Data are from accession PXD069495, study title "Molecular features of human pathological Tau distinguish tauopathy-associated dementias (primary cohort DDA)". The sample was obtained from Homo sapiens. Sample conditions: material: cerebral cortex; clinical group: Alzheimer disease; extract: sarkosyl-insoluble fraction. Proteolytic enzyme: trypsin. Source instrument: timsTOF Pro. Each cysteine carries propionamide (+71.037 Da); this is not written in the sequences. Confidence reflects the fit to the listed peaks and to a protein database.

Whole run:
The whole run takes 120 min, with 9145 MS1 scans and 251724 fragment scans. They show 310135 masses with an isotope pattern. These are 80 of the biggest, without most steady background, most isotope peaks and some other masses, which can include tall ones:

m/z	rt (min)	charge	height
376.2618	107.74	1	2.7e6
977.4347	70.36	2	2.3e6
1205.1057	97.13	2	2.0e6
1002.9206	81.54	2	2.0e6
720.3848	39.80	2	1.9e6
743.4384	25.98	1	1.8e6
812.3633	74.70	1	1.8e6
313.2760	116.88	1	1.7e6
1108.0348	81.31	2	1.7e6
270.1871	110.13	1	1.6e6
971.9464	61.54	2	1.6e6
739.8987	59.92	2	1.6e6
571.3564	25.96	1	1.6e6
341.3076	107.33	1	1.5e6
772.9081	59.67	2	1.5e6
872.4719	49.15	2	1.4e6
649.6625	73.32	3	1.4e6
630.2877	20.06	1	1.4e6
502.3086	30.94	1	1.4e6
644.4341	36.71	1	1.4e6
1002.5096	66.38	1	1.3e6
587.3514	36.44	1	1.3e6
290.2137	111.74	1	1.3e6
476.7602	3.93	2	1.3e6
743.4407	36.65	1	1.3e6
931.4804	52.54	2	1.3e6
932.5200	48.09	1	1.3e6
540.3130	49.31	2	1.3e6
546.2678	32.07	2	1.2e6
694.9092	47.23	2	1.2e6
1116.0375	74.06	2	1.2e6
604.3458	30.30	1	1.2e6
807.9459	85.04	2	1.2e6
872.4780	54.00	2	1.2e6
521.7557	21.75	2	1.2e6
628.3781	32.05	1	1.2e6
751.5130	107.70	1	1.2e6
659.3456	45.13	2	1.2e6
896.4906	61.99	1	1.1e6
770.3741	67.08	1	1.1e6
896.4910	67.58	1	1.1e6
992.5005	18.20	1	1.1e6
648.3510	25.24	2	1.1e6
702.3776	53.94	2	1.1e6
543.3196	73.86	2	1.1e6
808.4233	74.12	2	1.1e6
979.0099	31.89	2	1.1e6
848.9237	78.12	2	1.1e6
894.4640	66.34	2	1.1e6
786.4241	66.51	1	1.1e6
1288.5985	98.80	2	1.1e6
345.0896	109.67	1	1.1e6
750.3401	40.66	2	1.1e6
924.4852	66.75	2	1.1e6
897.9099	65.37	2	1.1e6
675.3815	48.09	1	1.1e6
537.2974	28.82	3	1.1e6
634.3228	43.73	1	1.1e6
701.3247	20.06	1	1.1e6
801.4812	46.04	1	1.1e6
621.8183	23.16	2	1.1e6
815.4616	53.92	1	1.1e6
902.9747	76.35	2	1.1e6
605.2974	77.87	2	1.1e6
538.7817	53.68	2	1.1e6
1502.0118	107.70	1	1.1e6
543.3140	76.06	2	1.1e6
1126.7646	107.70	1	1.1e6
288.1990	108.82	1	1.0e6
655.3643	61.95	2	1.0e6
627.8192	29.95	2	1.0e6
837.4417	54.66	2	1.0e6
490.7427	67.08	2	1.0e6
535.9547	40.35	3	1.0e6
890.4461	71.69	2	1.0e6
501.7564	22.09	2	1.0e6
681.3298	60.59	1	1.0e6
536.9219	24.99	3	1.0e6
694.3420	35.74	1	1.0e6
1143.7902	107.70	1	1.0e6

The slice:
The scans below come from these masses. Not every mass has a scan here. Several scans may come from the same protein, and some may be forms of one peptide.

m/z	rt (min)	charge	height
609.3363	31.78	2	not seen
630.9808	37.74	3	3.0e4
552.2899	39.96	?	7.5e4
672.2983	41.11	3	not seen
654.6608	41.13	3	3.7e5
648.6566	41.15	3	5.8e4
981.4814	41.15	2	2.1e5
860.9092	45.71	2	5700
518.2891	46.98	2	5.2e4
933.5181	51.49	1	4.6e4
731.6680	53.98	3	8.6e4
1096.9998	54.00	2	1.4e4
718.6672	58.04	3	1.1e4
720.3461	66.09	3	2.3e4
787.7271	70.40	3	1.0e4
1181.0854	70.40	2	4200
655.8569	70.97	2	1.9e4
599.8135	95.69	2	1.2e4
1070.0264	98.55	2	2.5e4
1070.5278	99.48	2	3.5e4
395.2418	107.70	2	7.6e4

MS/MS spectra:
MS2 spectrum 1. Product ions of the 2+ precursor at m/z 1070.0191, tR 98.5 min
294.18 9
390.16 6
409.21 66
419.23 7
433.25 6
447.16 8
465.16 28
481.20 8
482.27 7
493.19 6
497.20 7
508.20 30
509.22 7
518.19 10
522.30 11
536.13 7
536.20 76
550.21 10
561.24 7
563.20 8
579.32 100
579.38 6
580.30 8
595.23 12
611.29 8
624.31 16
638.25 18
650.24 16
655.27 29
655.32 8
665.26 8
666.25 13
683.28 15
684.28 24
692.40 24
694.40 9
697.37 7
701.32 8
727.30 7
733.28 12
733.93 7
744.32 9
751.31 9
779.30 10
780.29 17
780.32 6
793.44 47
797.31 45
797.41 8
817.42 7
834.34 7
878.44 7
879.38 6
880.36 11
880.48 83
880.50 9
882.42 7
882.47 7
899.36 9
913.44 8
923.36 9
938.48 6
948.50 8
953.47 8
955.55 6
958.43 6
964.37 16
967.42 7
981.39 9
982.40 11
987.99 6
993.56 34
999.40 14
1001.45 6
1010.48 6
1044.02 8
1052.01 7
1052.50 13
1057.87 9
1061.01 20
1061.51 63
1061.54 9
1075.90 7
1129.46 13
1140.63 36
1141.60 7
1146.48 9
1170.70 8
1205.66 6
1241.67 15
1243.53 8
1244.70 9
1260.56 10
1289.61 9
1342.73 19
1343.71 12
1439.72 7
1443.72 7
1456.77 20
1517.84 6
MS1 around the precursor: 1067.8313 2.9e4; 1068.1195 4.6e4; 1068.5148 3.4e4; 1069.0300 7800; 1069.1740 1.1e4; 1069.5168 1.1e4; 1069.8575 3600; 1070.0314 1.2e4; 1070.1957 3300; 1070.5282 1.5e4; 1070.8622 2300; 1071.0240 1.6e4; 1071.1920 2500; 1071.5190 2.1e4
Matched peaks:
- 294.18: y2
- 409.21: y3
- 447.16: b4-H2O
- 465.16: b4
- 508.20: a5
- 518.19: b5-H2O
- 522.30: y4
- 536.20: b5
- 579.32: y5
- 665.26: b6-H2O
- 683.28: b6
- 692.40: y6
- 779.30: b7-H2O
- 780.29: b7-NH3
- 793.44: y7
- 797.31: b7
- 880.36: b8-H2O
- 880.48: y8
- 981.39: b9-H2O
- 987.99: y18-NH3^2
- 993.56: y9
- 999.40: b9
- 1061.01: precursor-H2O^2
- 1061.51: precursor-NH3^2
- 1129.46: b10-NH3
- 1140.63: y10
- 1146.48: b10
- 1241.67: y11
- 1342.73: y12
- 1439.72: y13-NH3
- 1456.77: y13
Proposed sequence: FSDDAFNTTFISTIGIDFK, very high
Source protein: Ras-related protein Rab-10 (RAB10, P61026)

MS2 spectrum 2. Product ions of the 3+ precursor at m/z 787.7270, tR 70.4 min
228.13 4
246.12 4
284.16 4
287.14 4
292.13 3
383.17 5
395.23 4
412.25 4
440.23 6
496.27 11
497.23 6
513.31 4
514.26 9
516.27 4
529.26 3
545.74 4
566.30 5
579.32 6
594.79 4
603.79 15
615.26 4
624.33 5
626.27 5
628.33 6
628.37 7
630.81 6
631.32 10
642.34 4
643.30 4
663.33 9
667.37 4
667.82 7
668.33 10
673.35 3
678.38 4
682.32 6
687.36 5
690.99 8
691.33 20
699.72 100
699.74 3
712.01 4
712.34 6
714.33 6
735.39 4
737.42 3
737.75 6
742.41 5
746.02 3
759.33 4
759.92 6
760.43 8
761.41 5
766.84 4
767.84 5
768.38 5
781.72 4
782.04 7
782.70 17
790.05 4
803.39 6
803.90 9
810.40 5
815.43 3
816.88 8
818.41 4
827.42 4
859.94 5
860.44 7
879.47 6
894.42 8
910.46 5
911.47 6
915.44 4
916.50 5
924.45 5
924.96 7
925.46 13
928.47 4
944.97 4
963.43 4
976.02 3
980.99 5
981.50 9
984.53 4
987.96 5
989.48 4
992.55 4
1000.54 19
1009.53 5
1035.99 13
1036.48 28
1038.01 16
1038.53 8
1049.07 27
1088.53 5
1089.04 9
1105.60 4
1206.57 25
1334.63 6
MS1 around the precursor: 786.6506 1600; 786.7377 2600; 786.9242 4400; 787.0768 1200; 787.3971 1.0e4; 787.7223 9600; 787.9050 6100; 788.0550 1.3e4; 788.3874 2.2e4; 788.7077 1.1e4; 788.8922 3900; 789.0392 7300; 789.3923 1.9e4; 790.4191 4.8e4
Matched peaks:
- 287.14: b3
- 383.17: b4-H2O
- 395.23: y3
- 497.23: b5-NH3
- 514.26: b5
- 594.79: y10-H2O^2
- 603.79: y10^2
- 626.27: b6-NH3
- 643.30: b6
- 663.33: y5
- 667.82: y11^2
- 668.33: y11^2+i
- 781.72: precursor-H2O^3
- 782.04: precursor-NH3^3
- 803.39: y14^2
- 803.90: y14^2+i
- 810.40: y6
- 827.42: b8
- 859.94: y15^2
- 910.46: b9-H2O
- 915.44: y16-H2O^2
- 924.45: y7
- 928.47: b9
- 980.99: y17^2
- 981.50: y17^2+i
- 1009.53: b10-H2O
- 1038.01: y18^2
- 1088.53: y19^2
- 1089.04: y19^2+i
- 1206.57: y10
- 1334.63: y11
Proposed sequence: NATNIELATVQPGQNFHMFTK, very high
Source protein: Proteasome subunit alpha type-5 (PSMA5, P28066)

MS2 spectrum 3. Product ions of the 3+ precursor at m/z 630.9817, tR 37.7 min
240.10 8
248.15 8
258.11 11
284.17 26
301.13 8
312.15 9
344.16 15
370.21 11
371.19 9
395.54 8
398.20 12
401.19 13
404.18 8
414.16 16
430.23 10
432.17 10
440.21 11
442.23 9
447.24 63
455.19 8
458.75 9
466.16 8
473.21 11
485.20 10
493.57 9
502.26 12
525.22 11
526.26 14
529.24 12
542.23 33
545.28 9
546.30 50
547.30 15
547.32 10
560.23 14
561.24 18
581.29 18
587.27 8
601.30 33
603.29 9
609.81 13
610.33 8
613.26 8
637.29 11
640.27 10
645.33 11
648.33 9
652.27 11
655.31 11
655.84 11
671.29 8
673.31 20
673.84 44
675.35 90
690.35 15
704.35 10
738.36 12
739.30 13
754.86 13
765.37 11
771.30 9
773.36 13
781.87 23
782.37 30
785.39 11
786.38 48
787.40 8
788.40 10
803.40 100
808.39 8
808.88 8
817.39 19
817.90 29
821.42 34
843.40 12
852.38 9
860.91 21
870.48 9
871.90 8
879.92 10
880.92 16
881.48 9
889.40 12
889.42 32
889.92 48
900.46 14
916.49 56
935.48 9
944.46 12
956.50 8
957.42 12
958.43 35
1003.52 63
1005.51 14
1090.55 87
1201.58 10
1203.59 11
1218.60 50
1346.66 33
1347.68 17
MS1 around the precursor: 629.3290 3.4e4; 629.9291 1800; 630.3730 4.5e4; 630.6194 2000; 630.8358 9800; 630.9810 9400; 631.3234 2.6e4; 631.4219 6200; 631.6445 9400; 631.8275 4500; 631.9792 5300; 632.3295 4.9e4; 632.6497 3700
Matched peaks:
- 258.11: internal QE
- 284.17: y2
- 301.13: internal YH
- 344.16: internal GAQS
- 398.20: b5-H2O
- 447.24: y3
- 458.75: y7^2
- 502.26: y8^2
- 529.24: internal EVYH
- 546.30: y4
- 601.30: y10-NH3^2
- 609.81: y10^2
- 645.33: y11^2
- 655.31: b8-H2O
- 673.31: b8
- 673.84: y12^2
- 675.35: y5
- 738.36: y13^2
- 773.36: y14-NH3^2
- 781.87: y14^2
- 782.37: y14^2+i
- 785.39: y6-H2O
- 786.38: y6-NH3
- 803.40: y6
- 808.39: y15-H2O^2
- 808.88: y15-NH3^2
- 817.39: y15^2
- 817.90: y15^2+i
- 860.91: y16^2
- 880.92: y17-NH3^2
- 889.42: y17^2
- 889.92: y17^2+i
- 916.49: y7
- 957.42: b11-H2O
- 958.43: b11-NH3
- 1003.52: y8
- 1090.55: y9
- 1201.58: y10-NH3
- 1218.60: y10
- 1346.66: y12
Proposed sequence: IGSASEGAQSSLQEVYHK, very high
Source protein: Proteasome subunit alpha type-5 (PSMA5, P28066)

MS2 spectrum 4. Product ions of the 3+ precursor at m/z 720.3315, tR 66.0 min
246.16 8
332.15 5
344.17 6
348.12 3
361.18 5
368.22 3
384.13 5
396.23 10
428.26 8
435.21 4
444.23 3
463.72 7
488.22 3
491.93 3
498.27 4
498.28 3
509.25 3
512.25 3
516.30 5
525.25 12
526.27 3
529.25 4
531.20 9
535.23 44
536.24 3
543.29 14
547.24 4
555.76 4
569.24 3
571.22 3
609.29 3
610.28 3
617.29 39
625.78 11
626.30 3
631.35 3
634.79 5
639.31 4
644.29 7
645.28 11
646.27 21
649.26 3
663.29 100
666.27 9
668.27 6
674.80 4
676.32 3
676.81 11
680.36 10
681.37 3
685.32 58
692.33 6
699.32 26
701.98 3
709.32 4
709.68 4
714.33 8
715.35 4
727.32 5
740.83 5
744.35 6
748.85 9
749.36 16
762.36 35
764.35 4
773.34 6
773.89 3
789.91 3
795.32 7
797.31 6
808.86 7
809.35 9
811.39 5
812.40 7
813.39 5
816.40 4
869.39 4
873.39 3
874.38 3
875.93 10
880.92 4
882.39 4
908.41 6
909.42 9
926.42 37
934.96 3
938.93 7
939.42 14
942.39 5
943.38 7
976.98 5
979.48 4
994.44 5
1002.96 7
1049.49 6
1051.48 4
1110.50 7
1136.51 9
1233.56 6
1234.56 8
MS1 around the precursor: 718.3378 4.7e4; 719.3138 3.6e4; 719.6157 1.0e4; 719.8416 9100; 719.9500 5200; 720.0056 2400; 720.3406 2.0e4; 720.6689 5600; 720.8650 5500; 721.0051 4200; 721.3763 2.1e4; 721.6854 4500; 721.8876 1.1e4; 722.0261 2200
Matched peaks:
- 246.16: y2
- 332.15: y5^2
- 361.18: y3
- 396.23: b4
- 463.72: b8^2
- 488.22: y8-NH3^2
- 512.25: b9^2
- 525.25: y9^2
- 526.27: b5-NH3
- 531.20: internal FHMD
- 535.23: y4
- 543.29: b5
- 547.24: b10-NH3^2
- 555.76: b10^2
- 617.29: y11^2
- 625.78: b12^2
- 645.28: y5-H2O
- 646.27: y5-NH3
- 663.29: y5
- 674.80: y12^2
- 680.36: b6
- 699.32: b13^2
- 714.33: precursor-H2O^3
- 744.35: y6-H2O
- 748.85: b14^2
- 749.36: b14^2+i
- 762.36: y6
- 808.86: y14^2
- 811.39: b7
- 873.39: y15-H2O^2
- 882.39: y15^2
- 908.41: b8-H2O
- 909.42: y7
- 926.42: b8
- 938.93: y16^2
- 994.44: y17-NH3^2
- 1002.96: y17^2
- 1049.49: y9
- 1051.48: y18^2
- 1110.50: b10
- 1136.51: y10
- 1233.56: y11
- 1234.56: y11+i
Proposed sequence: GPQLFHMDPSGT[-18.0106]FVQCDAR, high
Source protein: Proteasome subunit alpha type-5 (PSMA5, P28066)

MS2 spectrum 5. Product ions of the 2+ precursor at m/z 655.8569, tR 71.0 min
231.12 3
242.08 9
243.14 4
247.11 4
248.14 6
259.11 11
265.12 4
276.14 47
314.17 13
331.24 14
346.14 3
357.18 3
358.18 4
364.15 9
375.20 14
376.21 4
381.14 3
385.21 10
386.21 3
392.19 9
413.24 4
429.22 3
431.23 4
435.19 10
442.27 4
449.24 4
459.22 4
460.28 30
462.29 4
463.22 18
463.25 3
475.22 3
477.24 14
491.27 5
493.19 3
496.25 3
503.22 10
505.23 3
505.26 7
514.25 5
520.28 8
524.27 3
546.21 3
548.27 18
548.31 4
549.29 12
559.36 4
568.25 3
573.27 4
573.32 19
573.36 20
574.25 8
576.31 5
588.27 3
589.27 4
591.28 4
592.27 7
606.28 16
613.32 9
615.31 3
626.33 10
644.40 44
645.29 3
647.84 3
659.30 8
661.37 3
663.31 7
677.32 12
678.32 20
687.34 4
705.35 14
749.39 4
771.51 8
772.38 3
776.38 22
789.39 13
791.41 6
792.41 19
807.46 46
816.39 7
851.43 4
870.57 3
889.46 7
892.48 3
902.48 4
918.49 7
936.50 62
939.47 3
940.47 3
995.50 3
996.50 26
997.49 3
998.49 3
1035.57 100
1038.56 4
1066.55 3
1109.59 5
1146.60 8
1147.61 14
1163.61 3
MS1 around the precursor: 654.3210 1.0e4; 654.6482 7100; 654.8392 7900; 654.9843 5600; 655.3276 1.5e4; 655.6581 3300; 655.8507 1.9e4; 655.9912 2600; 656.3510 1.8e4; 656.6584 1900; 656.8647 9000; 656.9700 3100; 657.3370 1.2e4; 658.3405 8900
Matched peaks:
- 248.14: a2
- 259.11: b2-NH3
- 276.14: b2
- 314.17: internal AIE
- 331.24: y3
- 346.14: internal EYA-H2O
- 358.18: b3-NH3
- 364.15: internal EYA
- 375.20: b3
- 442.27: y4-H2O
- 460.28: y4
- 463.22: internal VEYA
- 477.24: internal EYAI
- 573.32: y10-H2O^2
- 573.36: y5
- 644.40: y6
- 807.46: y7
- 851.43: b7
- 918.49: y8-H2O
- 936.50: y8
- 1035.57: y9
- 1163.61: y10
Proposed sequence: FQVEYAIEAIK, very high
Source protein: Proteasome subunit alpha type-5 (PSMA5, P28066)

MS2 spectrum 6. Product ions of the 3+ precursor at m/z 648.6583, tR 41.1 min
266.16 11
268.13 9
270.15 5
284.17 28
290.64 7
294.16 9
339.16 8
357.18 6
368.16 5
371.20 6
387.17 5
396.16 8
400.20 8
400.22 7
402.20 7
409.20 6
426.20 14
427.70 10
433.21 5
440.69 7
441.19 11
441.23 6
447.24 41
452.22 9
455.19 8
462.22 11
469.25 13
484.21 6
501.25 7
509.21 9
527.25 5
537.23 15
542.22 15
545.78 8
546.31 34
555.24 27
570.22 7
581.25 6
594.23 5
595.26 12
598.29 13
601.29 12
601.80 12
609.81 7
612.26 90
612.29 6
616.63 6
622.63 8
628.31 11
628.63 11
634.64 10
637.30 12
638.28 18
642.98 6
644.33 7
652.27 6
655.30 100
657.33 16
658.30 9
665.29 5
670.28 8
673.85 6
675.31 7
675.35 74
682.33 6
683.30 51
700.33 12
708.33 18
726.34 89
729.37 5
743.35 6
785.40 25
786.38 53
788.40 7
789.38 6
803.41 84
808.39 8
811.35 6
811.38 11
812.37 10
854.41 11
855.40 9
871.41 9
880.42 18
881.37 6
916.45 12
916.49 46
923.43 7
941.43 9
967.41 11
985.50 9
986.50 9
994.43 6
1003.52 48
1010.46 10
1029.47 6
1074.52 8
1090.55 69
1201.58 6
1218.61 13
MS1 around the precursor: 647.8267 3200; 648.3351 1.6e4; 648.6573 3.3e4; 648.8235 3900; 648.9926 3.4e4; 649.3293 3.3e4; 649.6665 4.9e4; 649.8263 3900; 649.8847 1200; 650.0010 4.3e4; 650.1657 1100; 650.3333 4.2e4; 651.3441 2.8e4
Matched peaks:
- 266.16: y2-H2O
- 284.17: y2
- 368.16: internal E[-18.0106]GAQ
- 371.20: internal LQE
- 400.20: internal VYH
- 400.22: b5
- 402.20: y6^2
- 447.24: y3
- 469.25: b6-H2O
- 545.78: y9^2
- 546.31: y4
- 598.29: b7
- 601.29: y10-NH3^2
- 609.81: y10^2
- 637.30: b8-H2O
- 642.98: precursor-NH3^3
- 655.30: b8
- 657.33: y5-H2O
- 673.85: y12^2
- 675.35: y5
- 708.33: b9-H2O
- 726.34: b9
- 729.37: y13^2
- 785.40: y6-H2O
- 786.38: y6-NH3
- 803.41: y6
- 808.39: y15^2
- 854.41: b10
- 871.41: y17-H2O^2
- 880.42: y17^2
- 916.49: y7
- 923.43: b11-H2O
- 941.43: b11
- 985.50: y8-H2O
- 986.50: y8-NH3
- 1003.52: y8
- 1010.46: b12-H2O
- 1090.55: y9
- 1201.58: y10-NH3
- 1218.61: y10
Proposed sequence: AIGSASE[-18.0106]GAQSSLQEVYHK, low / AIGSAS[-18.0106]EGAQSSLQEVYHK, low
Source protein: Proteasome subunit alpha type-5 (PSMA5, P28066)

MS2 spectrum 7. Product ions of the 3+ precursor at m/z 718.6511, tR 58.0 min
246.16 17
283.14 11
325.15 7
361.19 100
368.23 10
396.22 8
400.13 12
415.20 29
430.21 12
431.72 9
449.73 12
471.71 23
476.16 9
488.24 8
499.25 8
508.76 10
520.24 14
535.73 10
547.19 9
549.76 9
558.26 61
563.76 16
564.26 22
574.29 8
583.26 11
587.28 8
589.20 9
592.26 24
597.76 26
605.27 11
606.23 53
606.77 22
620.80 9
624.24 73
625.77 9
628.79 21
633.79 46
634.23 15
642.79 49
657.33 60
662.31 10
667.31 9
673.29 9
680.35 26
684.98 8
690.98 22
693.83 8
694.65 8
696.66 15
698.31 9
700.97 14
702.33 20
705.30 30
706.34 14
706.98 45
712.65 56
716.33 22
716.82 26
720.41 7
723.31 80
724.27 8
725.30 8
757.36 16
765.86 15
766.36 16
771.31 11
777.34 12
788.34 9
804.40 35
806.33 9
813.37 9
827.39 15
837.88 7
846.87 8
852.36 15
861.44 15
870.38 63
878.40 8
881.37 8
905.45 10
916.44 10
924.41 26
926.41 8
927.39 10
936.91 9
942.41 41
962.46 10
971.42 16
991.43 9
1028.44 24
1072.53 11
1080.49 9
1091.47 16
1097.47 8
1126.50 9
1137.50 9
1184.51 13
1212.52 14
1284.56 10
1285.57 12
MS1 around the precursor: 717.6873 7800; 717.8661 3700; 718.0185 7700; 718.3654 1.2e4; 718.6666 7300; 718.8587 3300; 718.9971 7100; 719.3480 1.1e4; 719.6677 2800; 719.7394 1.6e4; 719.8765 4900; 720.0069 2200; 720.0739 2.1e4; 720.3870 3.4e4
Matched peaks: none made
Proposed sequence: unidentified

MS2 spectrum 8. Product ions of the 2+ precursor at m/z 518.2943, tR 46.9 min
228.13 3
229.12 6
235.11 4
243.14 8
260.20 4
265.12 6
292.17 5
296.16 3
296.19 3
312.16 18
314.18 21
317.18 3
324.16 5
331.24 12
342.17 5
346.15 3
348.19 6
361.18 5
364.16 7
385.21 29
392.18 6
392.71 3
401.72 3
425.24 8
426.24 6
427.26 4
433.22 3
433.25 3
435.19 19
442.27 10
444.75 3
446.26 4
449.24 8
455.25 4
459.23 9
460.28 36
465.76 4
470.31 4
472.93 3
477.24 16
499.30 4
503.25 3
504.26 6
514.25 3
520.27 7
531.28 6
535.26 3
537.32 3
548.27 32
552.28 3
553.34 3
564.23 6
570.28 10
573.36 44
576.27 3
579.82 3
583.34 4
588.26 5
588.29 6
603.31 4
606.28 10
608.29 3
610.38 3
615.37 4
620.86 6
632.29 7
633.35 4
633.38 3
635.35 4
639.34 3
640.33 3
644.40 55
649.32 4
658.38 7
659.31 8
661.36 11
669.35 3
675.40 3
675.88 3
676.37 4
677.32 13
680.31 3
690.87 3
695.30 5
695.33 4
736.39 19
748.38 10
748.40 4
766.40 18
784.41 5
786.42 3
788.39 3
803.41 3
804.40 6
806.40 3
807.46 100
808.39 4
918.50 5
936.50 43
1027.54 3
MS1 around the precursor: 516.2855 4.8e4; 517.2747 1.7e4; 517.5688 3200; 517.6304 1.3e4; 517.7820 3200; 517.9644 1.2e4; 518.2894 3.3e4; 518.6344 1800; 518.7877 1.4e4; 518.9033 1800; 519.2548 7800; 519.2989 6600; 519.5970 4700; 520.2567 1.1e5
Relative to scan 5, this peptide measures about 275.13 Da lighter. Recurring here: that scan's y3, y4, y5, y6, y7 and y8.
Matched peaks:
- 229.12: b2
- 260.20: y2
- 331.24: y3
- 348.19: internal YAI
- 385.21: internal AIEA
- 392.18: b3
- 442.27: y4-H2O
- 460.28: y4
- 477.24: internal EYAI
- 573.36: y5
- 644.40: y6
- 807.46: y7
- 918.50: y8-H2O
- 936.50: y8
Proposed sequence: VEYAIEAIK, very high
Source protein: Proteasome subunit alpha type-5 (PSMA5, P28066)

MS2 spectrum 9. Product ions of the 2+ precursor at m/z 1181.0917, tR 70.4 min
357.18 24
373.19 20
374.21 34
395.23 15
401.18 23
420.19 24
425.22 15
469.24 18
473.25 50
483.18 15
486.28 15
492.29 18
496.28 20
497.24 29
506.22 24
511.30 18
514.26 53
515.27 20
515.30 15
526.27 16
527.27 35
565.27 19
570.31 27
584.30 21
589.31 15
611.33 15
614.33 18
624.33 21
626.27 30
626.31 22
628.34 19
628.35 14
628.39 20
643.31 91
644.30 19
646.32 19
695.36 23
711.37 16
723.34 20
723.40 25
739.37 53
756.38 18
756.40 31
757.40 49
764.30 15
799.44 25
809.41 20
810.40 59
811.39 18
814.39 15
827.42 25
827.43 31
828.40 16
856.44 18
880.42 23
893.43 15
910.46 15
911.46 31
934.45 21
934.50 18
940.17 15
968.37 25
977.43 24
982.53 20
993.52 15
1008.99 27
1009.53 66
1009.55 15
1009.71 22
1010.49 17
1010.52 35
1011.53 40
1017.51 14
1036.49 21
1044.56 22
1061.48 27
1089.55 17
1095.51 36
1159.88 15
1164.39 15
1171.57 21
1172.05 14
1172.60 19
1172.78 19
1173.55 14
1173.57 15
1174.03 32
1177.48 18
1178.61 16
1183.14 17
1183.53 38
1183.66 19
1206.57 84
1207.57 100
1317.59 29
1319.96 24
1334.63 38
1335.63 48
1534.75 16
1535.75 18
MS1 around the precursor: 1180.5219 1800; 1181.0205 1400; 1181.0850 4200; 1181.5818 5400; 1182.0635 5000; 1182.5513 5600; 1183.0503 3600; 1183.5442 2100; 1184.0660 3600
Same neutral mass as scan 2, in a different charge state and at about the same time. Shared peaks include scan 2's b5, b6, b8, y3, y6, y10 and y11.
Matched peaks:
- 357.18: internal NIE
- 373.19: a4
- 395.23: y3
- 401.18: b4
- 497.24: b5-NH3
- 514.26: b5
- 526.27: y4
- 626.27: b6-NH3
- 643.31: b6
- 739.37: b7-NH3
- 756.40: b7
- 799.44: a8
- 809.41: b8-H2O
- 810.40: y6
- 827.43: b8
- 910.46: b9-H2O
- 911.46: b9-NH3
- 1009.53: b10-H2O
- 1010.52: b10-NH3
- 1011.53: b10-NH3+i
- 1206.57: y10
- 1207.57: y10+i
- 1317.59: y11-NH3
- 1334.63: y11
- 1335.63: y11+i
- 1534.75: y13
- 1535.75: y13+i
Proposed sequence: NATNIELATVQPGQNFHMFTK, very high
Source protein: Proteasome subunit alpha type-5 (PSMA5, P28066)

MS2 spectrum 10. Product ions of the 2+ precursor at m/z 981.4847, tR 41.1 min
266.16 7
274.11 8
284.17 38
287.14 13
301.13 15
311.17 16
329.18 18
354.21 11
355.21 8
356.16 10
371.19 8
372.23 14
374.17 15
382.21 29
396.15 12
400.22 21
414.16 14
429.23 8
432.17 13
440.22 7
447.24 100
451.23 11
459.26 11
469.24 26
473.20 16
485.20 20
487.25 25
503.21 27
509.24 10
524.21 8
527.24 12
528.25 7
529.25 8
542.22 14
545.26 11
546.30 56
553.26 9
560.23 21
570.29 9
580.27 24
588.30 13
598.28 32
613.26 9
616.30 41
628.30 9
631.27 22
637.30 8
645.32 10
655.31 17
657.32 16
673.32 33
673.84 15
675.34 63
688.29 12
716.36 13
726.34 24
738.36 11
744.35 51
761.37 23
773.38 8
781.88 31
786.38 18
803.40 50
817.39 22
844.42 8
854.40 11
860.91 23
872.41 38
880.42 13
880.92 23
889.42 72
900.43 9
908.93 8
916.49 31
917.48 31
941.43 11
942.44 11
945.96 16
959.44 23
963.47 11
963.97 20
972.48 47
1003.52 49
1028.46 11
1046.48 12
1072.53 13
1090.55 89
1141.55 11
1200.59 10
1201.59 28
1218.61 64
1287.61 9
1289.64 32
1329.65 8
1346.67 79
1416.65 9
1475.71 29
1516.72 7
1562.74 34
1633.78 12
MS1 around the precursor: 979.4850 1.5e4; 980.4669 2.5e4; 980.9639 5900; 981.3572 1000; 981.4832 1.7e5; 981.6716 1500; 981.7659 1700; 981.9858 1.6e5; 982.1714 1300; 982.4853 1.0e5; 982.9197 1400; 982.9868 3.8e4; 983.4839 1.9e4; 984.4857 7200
Relative to scan 3, this peptide measures about 71.03 Da heavier. Recurring here: scan 3's y11^2, y12, y12^2, y13^2, y14^2, y15^2, y16^2 and y17^2. Moved by the same mass: that scan's b8 to 744.35 (b9 here).
Matched peaks:
- 266.16: y2-H2O
- 274.11: internal SEG
- 284.17: y2
- 287.14: internal AQS
- 301.13: internal YH
- 311.17: b4-H2O
- 329.18: b4
- 371.19: internal LQE
- 372.23: a5
- 374.17: internal AQSS
- 382.21: b5-H2O
- 400.22: b5
- 429.23: y3-H2O
- 447.24: y3
- 459.26: a6
- 469.24: b6-H2O
- 487.25: b6
- 546.30: y4
- 588.30: a7
- 598.28: b7-H2O
- 616.30: b7
- 645.32: y11^2
- 655.31: b8-H2O
- 673.32: b8
- 673.84: y12^2
- 675.34: y5
- 716.36: a9
- 726.34: b9-H2O
- 738.36: y13^2
- 744.35: b9
- 781.88: y14^2
- 786.38: y6-NH3
- 803.40: y6
- 817.39: y15^2
- 844.42: a10
- 854.40: b10-H2O
- 860.91: y16^2
- 872.41: b10
- 880.42: y17-H2O^2
- 880.92: y17-NH3^2
- 889.42: y17^2
- 916.49: y7
- 941.43: b11-H2O
- 942.44: b11-H2O+i
- 945.96: y18^2
- 959.44: b11
- 972.48: precursor-H2O^2
- 1003.52: y8
- 1028.46: b12-H2O
- 1046.48: b12
- 1072.53: y9-H2O
- 1090.55: y9
- 1141.55: b13-H2O
- 1200.59: y10-H2O
- 1201.59: y10-NH3
- 1218.61: y10
- 1287.61: b14
- 1289.64: y11
- 1329.65: y12-NH3
- 1346.67: y12
- 1416.65: b15
- 1475.71: y13
- 1562.74: y14
- 1633.78: y15
Proposed sequence: AIGSASEGAQSSLQEVYHK, very high
Source protein: Proteasome subunit alpha type-5 (PSMA5, P28066)

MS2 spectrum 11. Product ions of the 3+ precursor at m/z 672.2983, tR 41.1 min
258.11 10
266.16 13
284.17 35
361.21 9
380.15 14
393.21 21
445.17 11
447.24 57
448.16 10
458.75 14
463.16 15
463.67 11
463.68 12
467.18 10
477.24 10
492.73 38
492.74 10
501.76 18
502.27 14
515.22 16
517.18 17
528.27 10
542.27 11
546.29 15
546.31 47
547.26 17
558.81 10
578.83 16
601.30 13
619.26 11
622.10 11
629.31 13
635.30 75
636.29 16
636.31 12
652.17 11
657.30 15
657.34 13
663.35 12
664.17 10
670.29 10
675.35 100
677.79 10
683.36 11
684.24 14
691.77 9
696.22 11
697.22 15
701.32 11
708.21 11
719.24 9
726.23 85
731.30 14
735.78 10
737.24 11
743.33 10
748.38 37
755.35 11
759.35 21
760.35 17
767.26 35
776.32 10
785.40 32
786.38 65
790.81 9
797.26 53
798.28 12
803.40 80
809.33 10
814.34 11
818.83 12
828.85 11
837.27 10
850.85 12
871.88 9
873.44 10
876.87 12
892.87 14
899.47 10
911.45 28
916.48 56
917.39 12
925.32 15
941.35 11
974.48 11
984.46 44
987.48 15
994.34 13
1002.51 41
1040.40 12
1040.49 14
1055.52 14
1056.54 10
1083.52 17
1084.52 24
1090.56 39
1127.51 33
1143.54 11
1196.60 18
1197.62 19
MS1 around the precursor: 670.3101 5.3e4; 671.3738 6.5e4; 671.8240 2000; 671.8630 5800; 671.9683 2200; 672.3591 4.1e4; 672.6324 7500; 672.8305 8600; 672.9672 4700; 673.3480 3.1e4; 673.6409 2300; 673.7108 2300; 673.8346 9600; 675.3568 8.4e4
Against scan 10, the neutral mass is about 52.92 Da heavier. Shared peaks include scan 10's y2, y3, y4, y5, y6, y7 and y9. Moved by the same mass: that scan's b8 to 726.23, b9 to 797.26, b10 to 925.32.
Matched peaks:
- 266.16: y2-H2O
- 284.17: y2
- 393.21: y6-H2O^2
- 447.24: y3
- 458.75: y7^2
- 502.27: y8^2
- 546.31: y4
- 601.30: y10-NH3^2
- 657.34: y5-H2O
- 675.35: y5
- 708.21: b8-H2O
- 726.23: b8
- 785.40: y6-H2O
- 786.38: y6-NH3
- 797.26: b9
- 803.40: y6
- 899.47: y7-NH3
- 916.48: y7
- 925.32: b10
- 994.34: b11-H2O
- 1090.56: y9
Proposed sequence: AIGSASEGAQSSLQEVYHK, carrying an iron(III) ion in place of three protons (+52.911 Da) at an undetermined site, high
Source protein: Proteasome subunit alpha type-5 (PSMA5, P28066)

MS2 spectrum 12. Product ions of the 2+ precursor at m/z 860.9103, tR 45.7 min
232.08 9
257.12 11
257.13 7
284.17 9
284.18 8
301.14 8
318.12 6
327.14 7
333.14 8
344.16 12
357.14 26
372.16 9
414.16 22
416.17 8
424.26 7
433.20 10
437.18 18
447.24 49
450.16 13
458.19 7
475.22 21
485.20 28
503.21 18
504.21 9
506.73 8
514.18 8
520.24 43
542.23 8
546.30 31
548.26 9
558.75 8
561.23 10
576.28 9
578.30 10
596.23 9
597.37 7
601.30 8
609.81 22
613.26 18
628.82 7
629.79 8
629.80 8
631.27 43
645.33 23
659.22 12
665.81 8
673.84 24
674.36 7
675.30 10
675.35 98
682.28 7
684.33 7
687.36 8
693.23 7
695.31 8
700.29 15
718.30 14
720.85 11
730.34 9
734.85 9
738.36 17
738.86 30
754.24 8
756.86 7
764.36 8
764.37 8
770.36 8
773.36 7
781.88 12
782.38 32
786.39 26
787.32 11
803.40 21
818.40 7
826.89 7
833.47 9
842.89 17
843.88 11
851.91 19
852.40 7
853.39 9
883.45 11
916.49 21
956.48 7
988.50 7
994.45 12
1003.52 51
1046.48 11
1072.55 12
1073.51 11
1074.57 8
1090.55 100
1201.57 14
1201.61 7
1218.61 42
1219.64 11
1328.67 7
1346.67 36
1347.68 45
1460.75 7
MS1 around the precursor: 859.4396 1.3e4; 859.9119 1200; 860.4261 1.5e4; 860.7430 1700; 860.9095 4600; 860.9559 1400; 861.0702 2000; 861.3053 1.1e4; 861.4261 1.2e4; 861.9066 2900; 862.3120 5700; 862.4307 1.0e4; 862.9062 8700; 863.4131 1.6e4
Compared with scan 3, the neutral mass is about 170.12 Da lighter. Shared peaks include that scan's y9, y10, y10^2, y11^2, y12, y12^2, y13^2 and y14^2.
Matched peaks:
- 257.12: internal GAQ
- 284.17: y2
- 344.16: internal GAQS
- 357.14: b4-H2O
- 414.16: b5-H2O
- 447.24: y3
- 475.22: a6
- 485.20: b6-H2O
- 503.21: b6
- 520.24: internal QEVY
- 546.30: y4
- 601.30: y10-NH3^2
- 609.81: y10^2
- 613.26: b7-H2O
- 631.27: b7
- 645.33: y11^2
- 673.84: y12^2
- 675.35: y5
- 700.29: b8-H2O
- 718.30: b8
- 738.36: y13^2
- 738.86: y13^2+i
- 773.36: y14-NH3^2
- 781.88: y14^2
- 786.39: y6-NH3
- 787.32: b9-H2O
- 803.40: y6
- 851.91: precursor-H2O^2
- 852.40: precursor-NH3^2
- 916.49: y7
- 1003.52: y8
- 1046.48: b11
- 1072.55: y9-H2O
- 1090.55: y9
- 1201.57: y10-NH3
- 1218.61: y10
- 1328.67: y12-H2O
- 1346.67: y12
- 1347.68: y12+i
Proposed sequence: SASEGAQSSLQEVYHK, very high
Source protein: Proteasome subunit alpha type-5 (PSMA5, P28066)

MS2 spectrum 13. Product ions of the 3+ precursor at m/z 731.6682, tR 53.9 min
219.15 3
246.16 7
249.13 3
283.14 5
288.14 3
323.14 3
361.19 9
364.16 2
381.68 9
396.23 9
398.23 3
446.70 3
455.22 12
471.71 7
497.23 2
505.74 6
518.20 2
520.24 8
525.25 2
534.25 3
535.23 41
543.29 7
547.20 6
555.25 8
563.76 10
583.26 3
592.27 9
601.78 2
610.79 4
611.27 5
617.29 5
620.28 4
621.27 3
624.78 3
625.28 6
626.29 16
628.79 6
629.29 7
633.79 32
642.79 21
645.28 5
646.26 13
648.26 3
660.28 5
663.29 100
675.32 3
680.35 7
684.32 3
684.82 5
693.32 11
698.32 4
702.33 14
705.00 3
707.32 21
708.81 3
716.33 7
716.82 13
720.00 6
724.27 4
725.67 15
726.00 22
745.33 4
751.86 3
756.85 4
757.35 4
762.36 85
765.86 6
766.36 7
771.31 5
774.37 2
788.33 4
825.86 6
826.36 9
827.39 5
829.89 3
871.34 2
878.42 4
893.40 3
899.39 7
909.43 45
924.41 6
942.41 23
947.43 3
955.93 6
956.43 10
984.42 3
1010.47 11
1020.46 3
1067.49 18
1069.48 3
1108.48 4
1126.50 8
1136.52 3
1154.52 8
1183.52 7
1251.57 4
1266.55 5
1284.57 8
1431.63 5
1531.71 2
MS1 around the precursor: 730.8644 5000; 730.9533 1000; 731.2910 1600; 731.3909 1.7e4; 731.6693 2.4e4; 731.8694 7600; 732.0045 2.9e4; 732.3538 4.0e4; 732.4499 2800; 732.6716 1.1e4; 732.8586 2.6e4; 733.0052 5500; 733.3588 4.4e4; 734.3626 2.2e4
Relative to scan 4, the neutral mass is about 34.01 Da heavier. Shared peaks include scan 4's b5, b6, y2, y3, y4, y5, y6 and y7. Shifted by that mass, divided by the ion's charge: that scan's b12^2 to 642.79, b13^2 to 716.33, b14^2 to 765.86, y14^2 to 825.86, y15^2 to 899.39.
Matched peaks:
- 246.16: y2
- 249.13: internal TF
- 283.14: b3
- 323.14: y5-H2O^2
- 361.19: y3
- 381.68: y6^2
- 396.23: b4
- 446.70: y7-NH3^2
- 455.22: y7^2
- 471.71: b8^2
- 497.23: y8-NH3^2
- 505.74: y8^2
- 518.20: y4-NH3
- 520.24: b9^2
- 525.25: y9-H2O^2
- 534.25: y9^2
- 535.23: y4
- 543.29: b5
- 547.20: internal FHM[+15.9949]D
- 563.76: b10^2
- 583.26: b11-H2O^2
- 592.27: b11^2
- 617.29: y11-H2O^2
- 626.29: y11^2
- 633.79: b12-H2O^2
- 642.79: b12^2
- 645.28: y5-H2O
- 646.26: y5-NH3
- 663.29: y5
- 680.35: b6
- 707.32: b13-H2O^2
- 716.33: b13^2
- 725.67: precursor-H2O^3
- 726.00: precursor-NH3^3
- 745.33: y6-NH3
- 756.85: b14-H2O^2
- 757.35: b14-NH3^2
- 762.36: y6
- 765.86: b14^2
- 766.36: b14^2+i
- 825.86: y14^2
- 826.36: y14^2+i
- 827.39: b7
- 829.89: b15^2
- 878.42: b8-CH4SO
- 899.39: y15^2
- 909.43: y7
- 924.41: b8-H2O
- 942.41: b8
- 947.43: y16-NH3^2
- 955.93: y16^2
- 956.43: y16^2+i
- 1010.47: y8
- 1067.49: y9
- 1108.48: b10-H2O
- 1126.50: b10
- 1136.52: y10-H2O
- 1154.52: y10
- 1183.52: b11
- 1251.57: y11
- 1266.55: b12-H2O
- 1284.57: b12
- 1431.63: b13
Proposed sequence: GPQLFHM[+15.9949]DPSGTFVQCDAR, very high
Source protein: Proteasome subunit alpha type-5 (PSMA5, P28066)

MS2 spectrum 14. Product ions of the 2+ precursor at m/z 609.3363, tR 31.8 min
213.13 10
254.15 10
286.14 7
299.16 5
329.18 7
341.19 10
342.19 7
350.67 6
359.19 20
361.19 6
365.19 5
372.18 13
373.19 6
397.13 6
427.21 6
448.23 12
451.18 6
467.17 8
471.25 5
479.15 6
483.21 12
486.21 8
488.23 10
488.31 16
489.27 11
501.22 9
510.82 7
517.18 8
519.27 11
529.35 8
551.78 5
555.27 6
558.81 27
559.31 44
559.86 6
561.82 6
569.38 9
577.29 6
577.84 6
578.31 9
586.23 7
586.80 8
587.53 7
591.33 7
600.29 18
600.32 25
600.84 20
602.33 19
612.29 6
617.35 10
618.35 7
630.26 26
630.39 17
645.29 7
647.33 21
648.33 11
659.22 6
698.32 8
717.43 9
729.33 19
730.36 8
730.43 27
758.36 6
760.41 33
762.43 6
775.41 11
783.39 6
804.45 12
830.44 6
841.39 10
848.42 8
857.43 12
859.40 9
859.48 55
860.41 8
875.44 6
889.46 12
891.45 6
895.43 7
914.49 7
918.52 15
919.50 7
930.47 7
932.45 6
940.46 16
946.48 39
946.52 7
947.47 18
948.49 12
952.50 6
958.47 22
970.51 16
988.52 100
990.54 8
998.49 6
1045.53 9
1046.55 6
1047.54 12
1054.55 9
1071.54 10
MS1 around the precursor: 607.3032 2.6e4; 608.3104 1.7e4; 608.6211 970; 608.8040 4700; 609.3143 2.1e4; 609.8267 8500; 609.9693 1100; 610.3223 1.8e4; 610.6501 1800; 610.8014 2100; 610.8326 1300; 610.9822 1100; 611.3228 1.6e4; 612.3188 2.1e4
Matched peaks:
- 341.19: b3-H2O
- 359.19: b3
- 372.18: internal EEL
- 488.23: b4
- 488.31: y4
- 558.81: y9^2
- 600.32: precursor-H2O^2
- 617.35: y5
- 730.36: b6
- 730.43: y6
- 841.39: b7-H2O
- 859.40: b7
- 859.48: y7
- 930.47: a8
- 940.46: b8-H2O
- 958.47: b8
- 970.51: y8-H2O
- 988.52: y8
- 1054.55: b9-NH3
- 1071.54: b9
Proposed sequence: TKEELEEVIK, very high
Source protein: Proteasome subunit alpha type-5 (PSMA5, P28066)

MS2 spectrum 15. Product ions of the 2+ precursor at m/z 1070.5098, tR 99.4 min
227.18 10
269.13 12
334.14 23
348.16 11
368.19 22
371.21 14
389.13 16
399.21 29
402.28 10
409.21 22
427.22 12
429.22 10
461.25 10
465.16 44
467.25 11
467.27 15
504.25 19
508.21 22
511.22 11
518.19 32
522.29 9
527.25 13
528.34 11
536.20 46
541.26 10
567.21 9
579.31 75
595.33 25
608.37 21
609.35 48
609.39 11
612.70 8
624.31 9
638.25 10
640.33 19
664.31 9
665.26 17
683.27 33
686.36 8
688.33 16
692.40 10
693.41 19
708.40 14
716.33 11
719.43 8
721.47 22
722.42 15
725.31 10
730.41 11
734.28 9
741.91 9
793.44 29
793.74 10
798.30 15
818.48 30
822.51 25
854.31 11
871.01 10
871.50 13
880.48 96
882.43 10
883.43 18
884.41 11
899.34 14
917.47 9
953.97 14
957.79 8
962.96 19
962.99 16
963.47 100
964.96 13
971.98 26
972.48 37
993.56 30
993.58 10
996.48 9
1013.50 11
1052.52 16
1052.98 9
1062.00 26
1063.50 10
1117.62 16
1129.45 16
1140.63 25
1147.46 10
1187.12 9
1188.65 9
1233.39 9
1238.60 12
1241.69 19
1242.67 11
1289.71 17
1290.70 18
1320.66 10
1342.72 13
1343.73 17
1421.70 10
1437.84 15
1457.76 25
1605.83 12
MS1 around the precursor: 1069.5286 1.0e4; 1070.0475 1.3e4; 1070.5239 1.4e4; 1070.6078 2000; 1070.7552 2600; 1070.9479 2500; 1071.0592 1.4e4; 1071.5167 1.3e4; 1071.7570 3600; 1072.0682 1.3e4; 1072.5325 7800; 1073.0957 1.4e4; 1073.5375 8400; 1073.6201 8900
Against scan 1, this peptide measures about 0.98 Da heavier. Recurring here: scan 1's y5, y6, y7, y8, y9, y10, y11 and y12. Moved by the same mass: that scan's b7 to 798.30, b10 to 1147.46, y13 to 1457.76.
Matched peaks:
- 334.14: internal DAF
- 389.13: internal SDDA
- 409.21: y3
- 465.16: b4
- 518.19: b5-H2O
- 522.29: y4
- 536.20: b5
- 579.31: y5
- 665.26: b6-H2O
- 683.27: b6
- 692.40: y6
- 793.44: y7
- 798.30: b7
- 880.48: y8
- 899.34: b8
- 993.56: y9
- 1062.00: precursor-NH3^2
- 1129.45: b10-H2O
- 1140.63: y10
- 1147.46: b10
- 1241.69: y11
- 1342.72: y12
- 1343.73: y12+i
- 1457.76: y13
Proposed sequence: FSDDAFN[+0.9840]TTFISTIGIDFK, very high
Source protein: Ras-related protein Rab-10 (RAB10, P61026)

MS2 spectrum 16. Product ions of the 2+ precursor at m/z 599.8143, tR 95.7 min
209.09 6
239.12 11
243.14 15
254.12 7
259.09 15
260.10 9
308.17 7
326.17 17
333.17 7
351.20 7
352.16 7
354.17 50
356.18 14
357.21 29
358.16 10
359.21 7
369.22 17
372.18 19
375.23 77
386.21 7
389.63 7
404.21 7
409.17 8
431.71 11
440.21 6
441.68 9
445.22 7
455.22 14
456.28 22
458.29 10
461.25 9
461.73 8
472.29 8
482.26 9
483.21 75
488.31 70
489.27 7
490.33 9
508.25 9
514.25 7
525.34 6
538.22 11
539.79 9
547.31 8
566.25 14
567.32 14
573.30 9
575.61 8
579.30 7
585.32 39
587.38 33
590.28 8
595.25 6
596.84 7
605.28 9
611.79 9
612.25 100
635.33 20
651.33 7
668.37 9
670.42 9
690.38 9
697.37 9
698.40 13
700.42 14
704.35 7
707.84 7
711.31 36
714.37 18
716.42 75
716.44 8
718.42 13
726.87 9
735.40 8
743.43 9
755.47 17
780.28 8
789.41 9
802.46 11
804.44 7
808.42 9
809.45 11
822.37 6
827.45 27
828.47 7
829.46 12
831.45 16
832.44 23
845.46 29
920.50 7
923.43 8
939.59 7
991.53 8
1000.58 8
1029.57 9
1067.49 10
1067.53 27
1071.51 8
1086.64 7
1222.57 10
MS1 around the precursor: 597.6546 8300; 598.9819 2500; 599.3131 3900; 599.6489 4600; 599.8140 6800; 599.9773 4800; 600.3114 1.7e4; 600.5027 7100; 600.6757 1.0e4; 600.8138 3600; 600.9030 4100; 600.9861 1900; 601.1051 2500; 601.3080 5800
Matched peaks:
- 259.09: b2
- 354.17: b3-H2O
- 357.21: y3-H2O
- 372.18: b3
- 375.23: y3
- 456.28: internal VIKD
- 483.21: b4
- 488.31: y4
- 587.38: y5
- 612.25: b5
- 698.40: y6-H2O
- 711.31: b6
- 716.42: y6
- 809.45: y7-H2O
- 827.45: y7
- 1067.53: b9
Proposed sequence: EELE[-18.0106]EVIKDI, moderate / EELEE[-18.0106]VIKDI, very low
Source protein: Proteasome subunit alpha type-5 (PSMA5, P28066)

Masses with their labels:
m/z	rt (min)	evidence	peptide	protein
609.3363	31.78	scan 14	TKEELEEVIK	PSMA5
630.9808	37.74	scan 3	IGSASEGAQSSLQEVYHK	PSMA5
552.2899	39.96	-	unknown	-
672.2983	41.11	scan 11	AIGSASEGAQSSLQEVYHK + an iron(III) ion in place of three protons (+52.911 Da) (site open)	PSMA5
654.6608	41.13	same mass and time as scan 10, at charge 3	AIGSASEGAQSSLQEVYHK	PSMA5
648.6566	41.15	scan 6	AIGSASE[-18.0106]GAQSSLQEVYHK (site uncertain)	PSMA5
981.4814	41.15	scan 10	AIGSASEGAQSSLQEVYHK	PSMA5
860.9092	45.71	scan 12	SASEGAQSSLQEVYHK	PSMA5
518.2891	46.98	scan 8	VEYAIEAIK	PSMA5
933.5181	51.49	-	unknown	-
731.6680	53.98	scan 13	GPQLFHM[+15.9949]DPSGTFVQCDAR	PSMA5
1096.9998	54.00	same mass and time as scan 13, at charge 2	GPQLFHM[+15.9949]DPSGTFVQCDAR	PSMA5
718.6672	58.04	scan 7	unknown	-
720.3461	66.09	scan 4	GPQLFHMDPSGT[-18.0106]FVQCDAR	PSMA5
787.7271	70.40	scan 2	NATNIELATVQPGQNFHMFTK	PSMA5
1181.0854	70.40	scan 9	NATNIELATVQPGQNFHMFTK	PSMA5
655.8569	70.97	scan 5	FQVEYAIEAIK	PSMA5
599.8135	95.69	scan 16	EELE[-18.0106]EVIKDI (site uncertain)	PSMA5
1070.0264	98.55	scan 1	FSDDAFNTTFISTIGIDFK	RAB10
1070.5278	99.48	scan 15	FSDDAFN[+0.9840]TTFISTIGIDFK	RAB10
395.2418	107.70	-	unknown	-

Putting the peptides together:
- Scans 2, 3, 4, 5, 6, 8, 9, 10, 11, 12, 13, 14 and 16: 9 peptides of Proteasome subunit alpha type-5 (PSMA5, P28066). These scans cover residues 22-32, 150-187 and 211-241 of its 241 residues.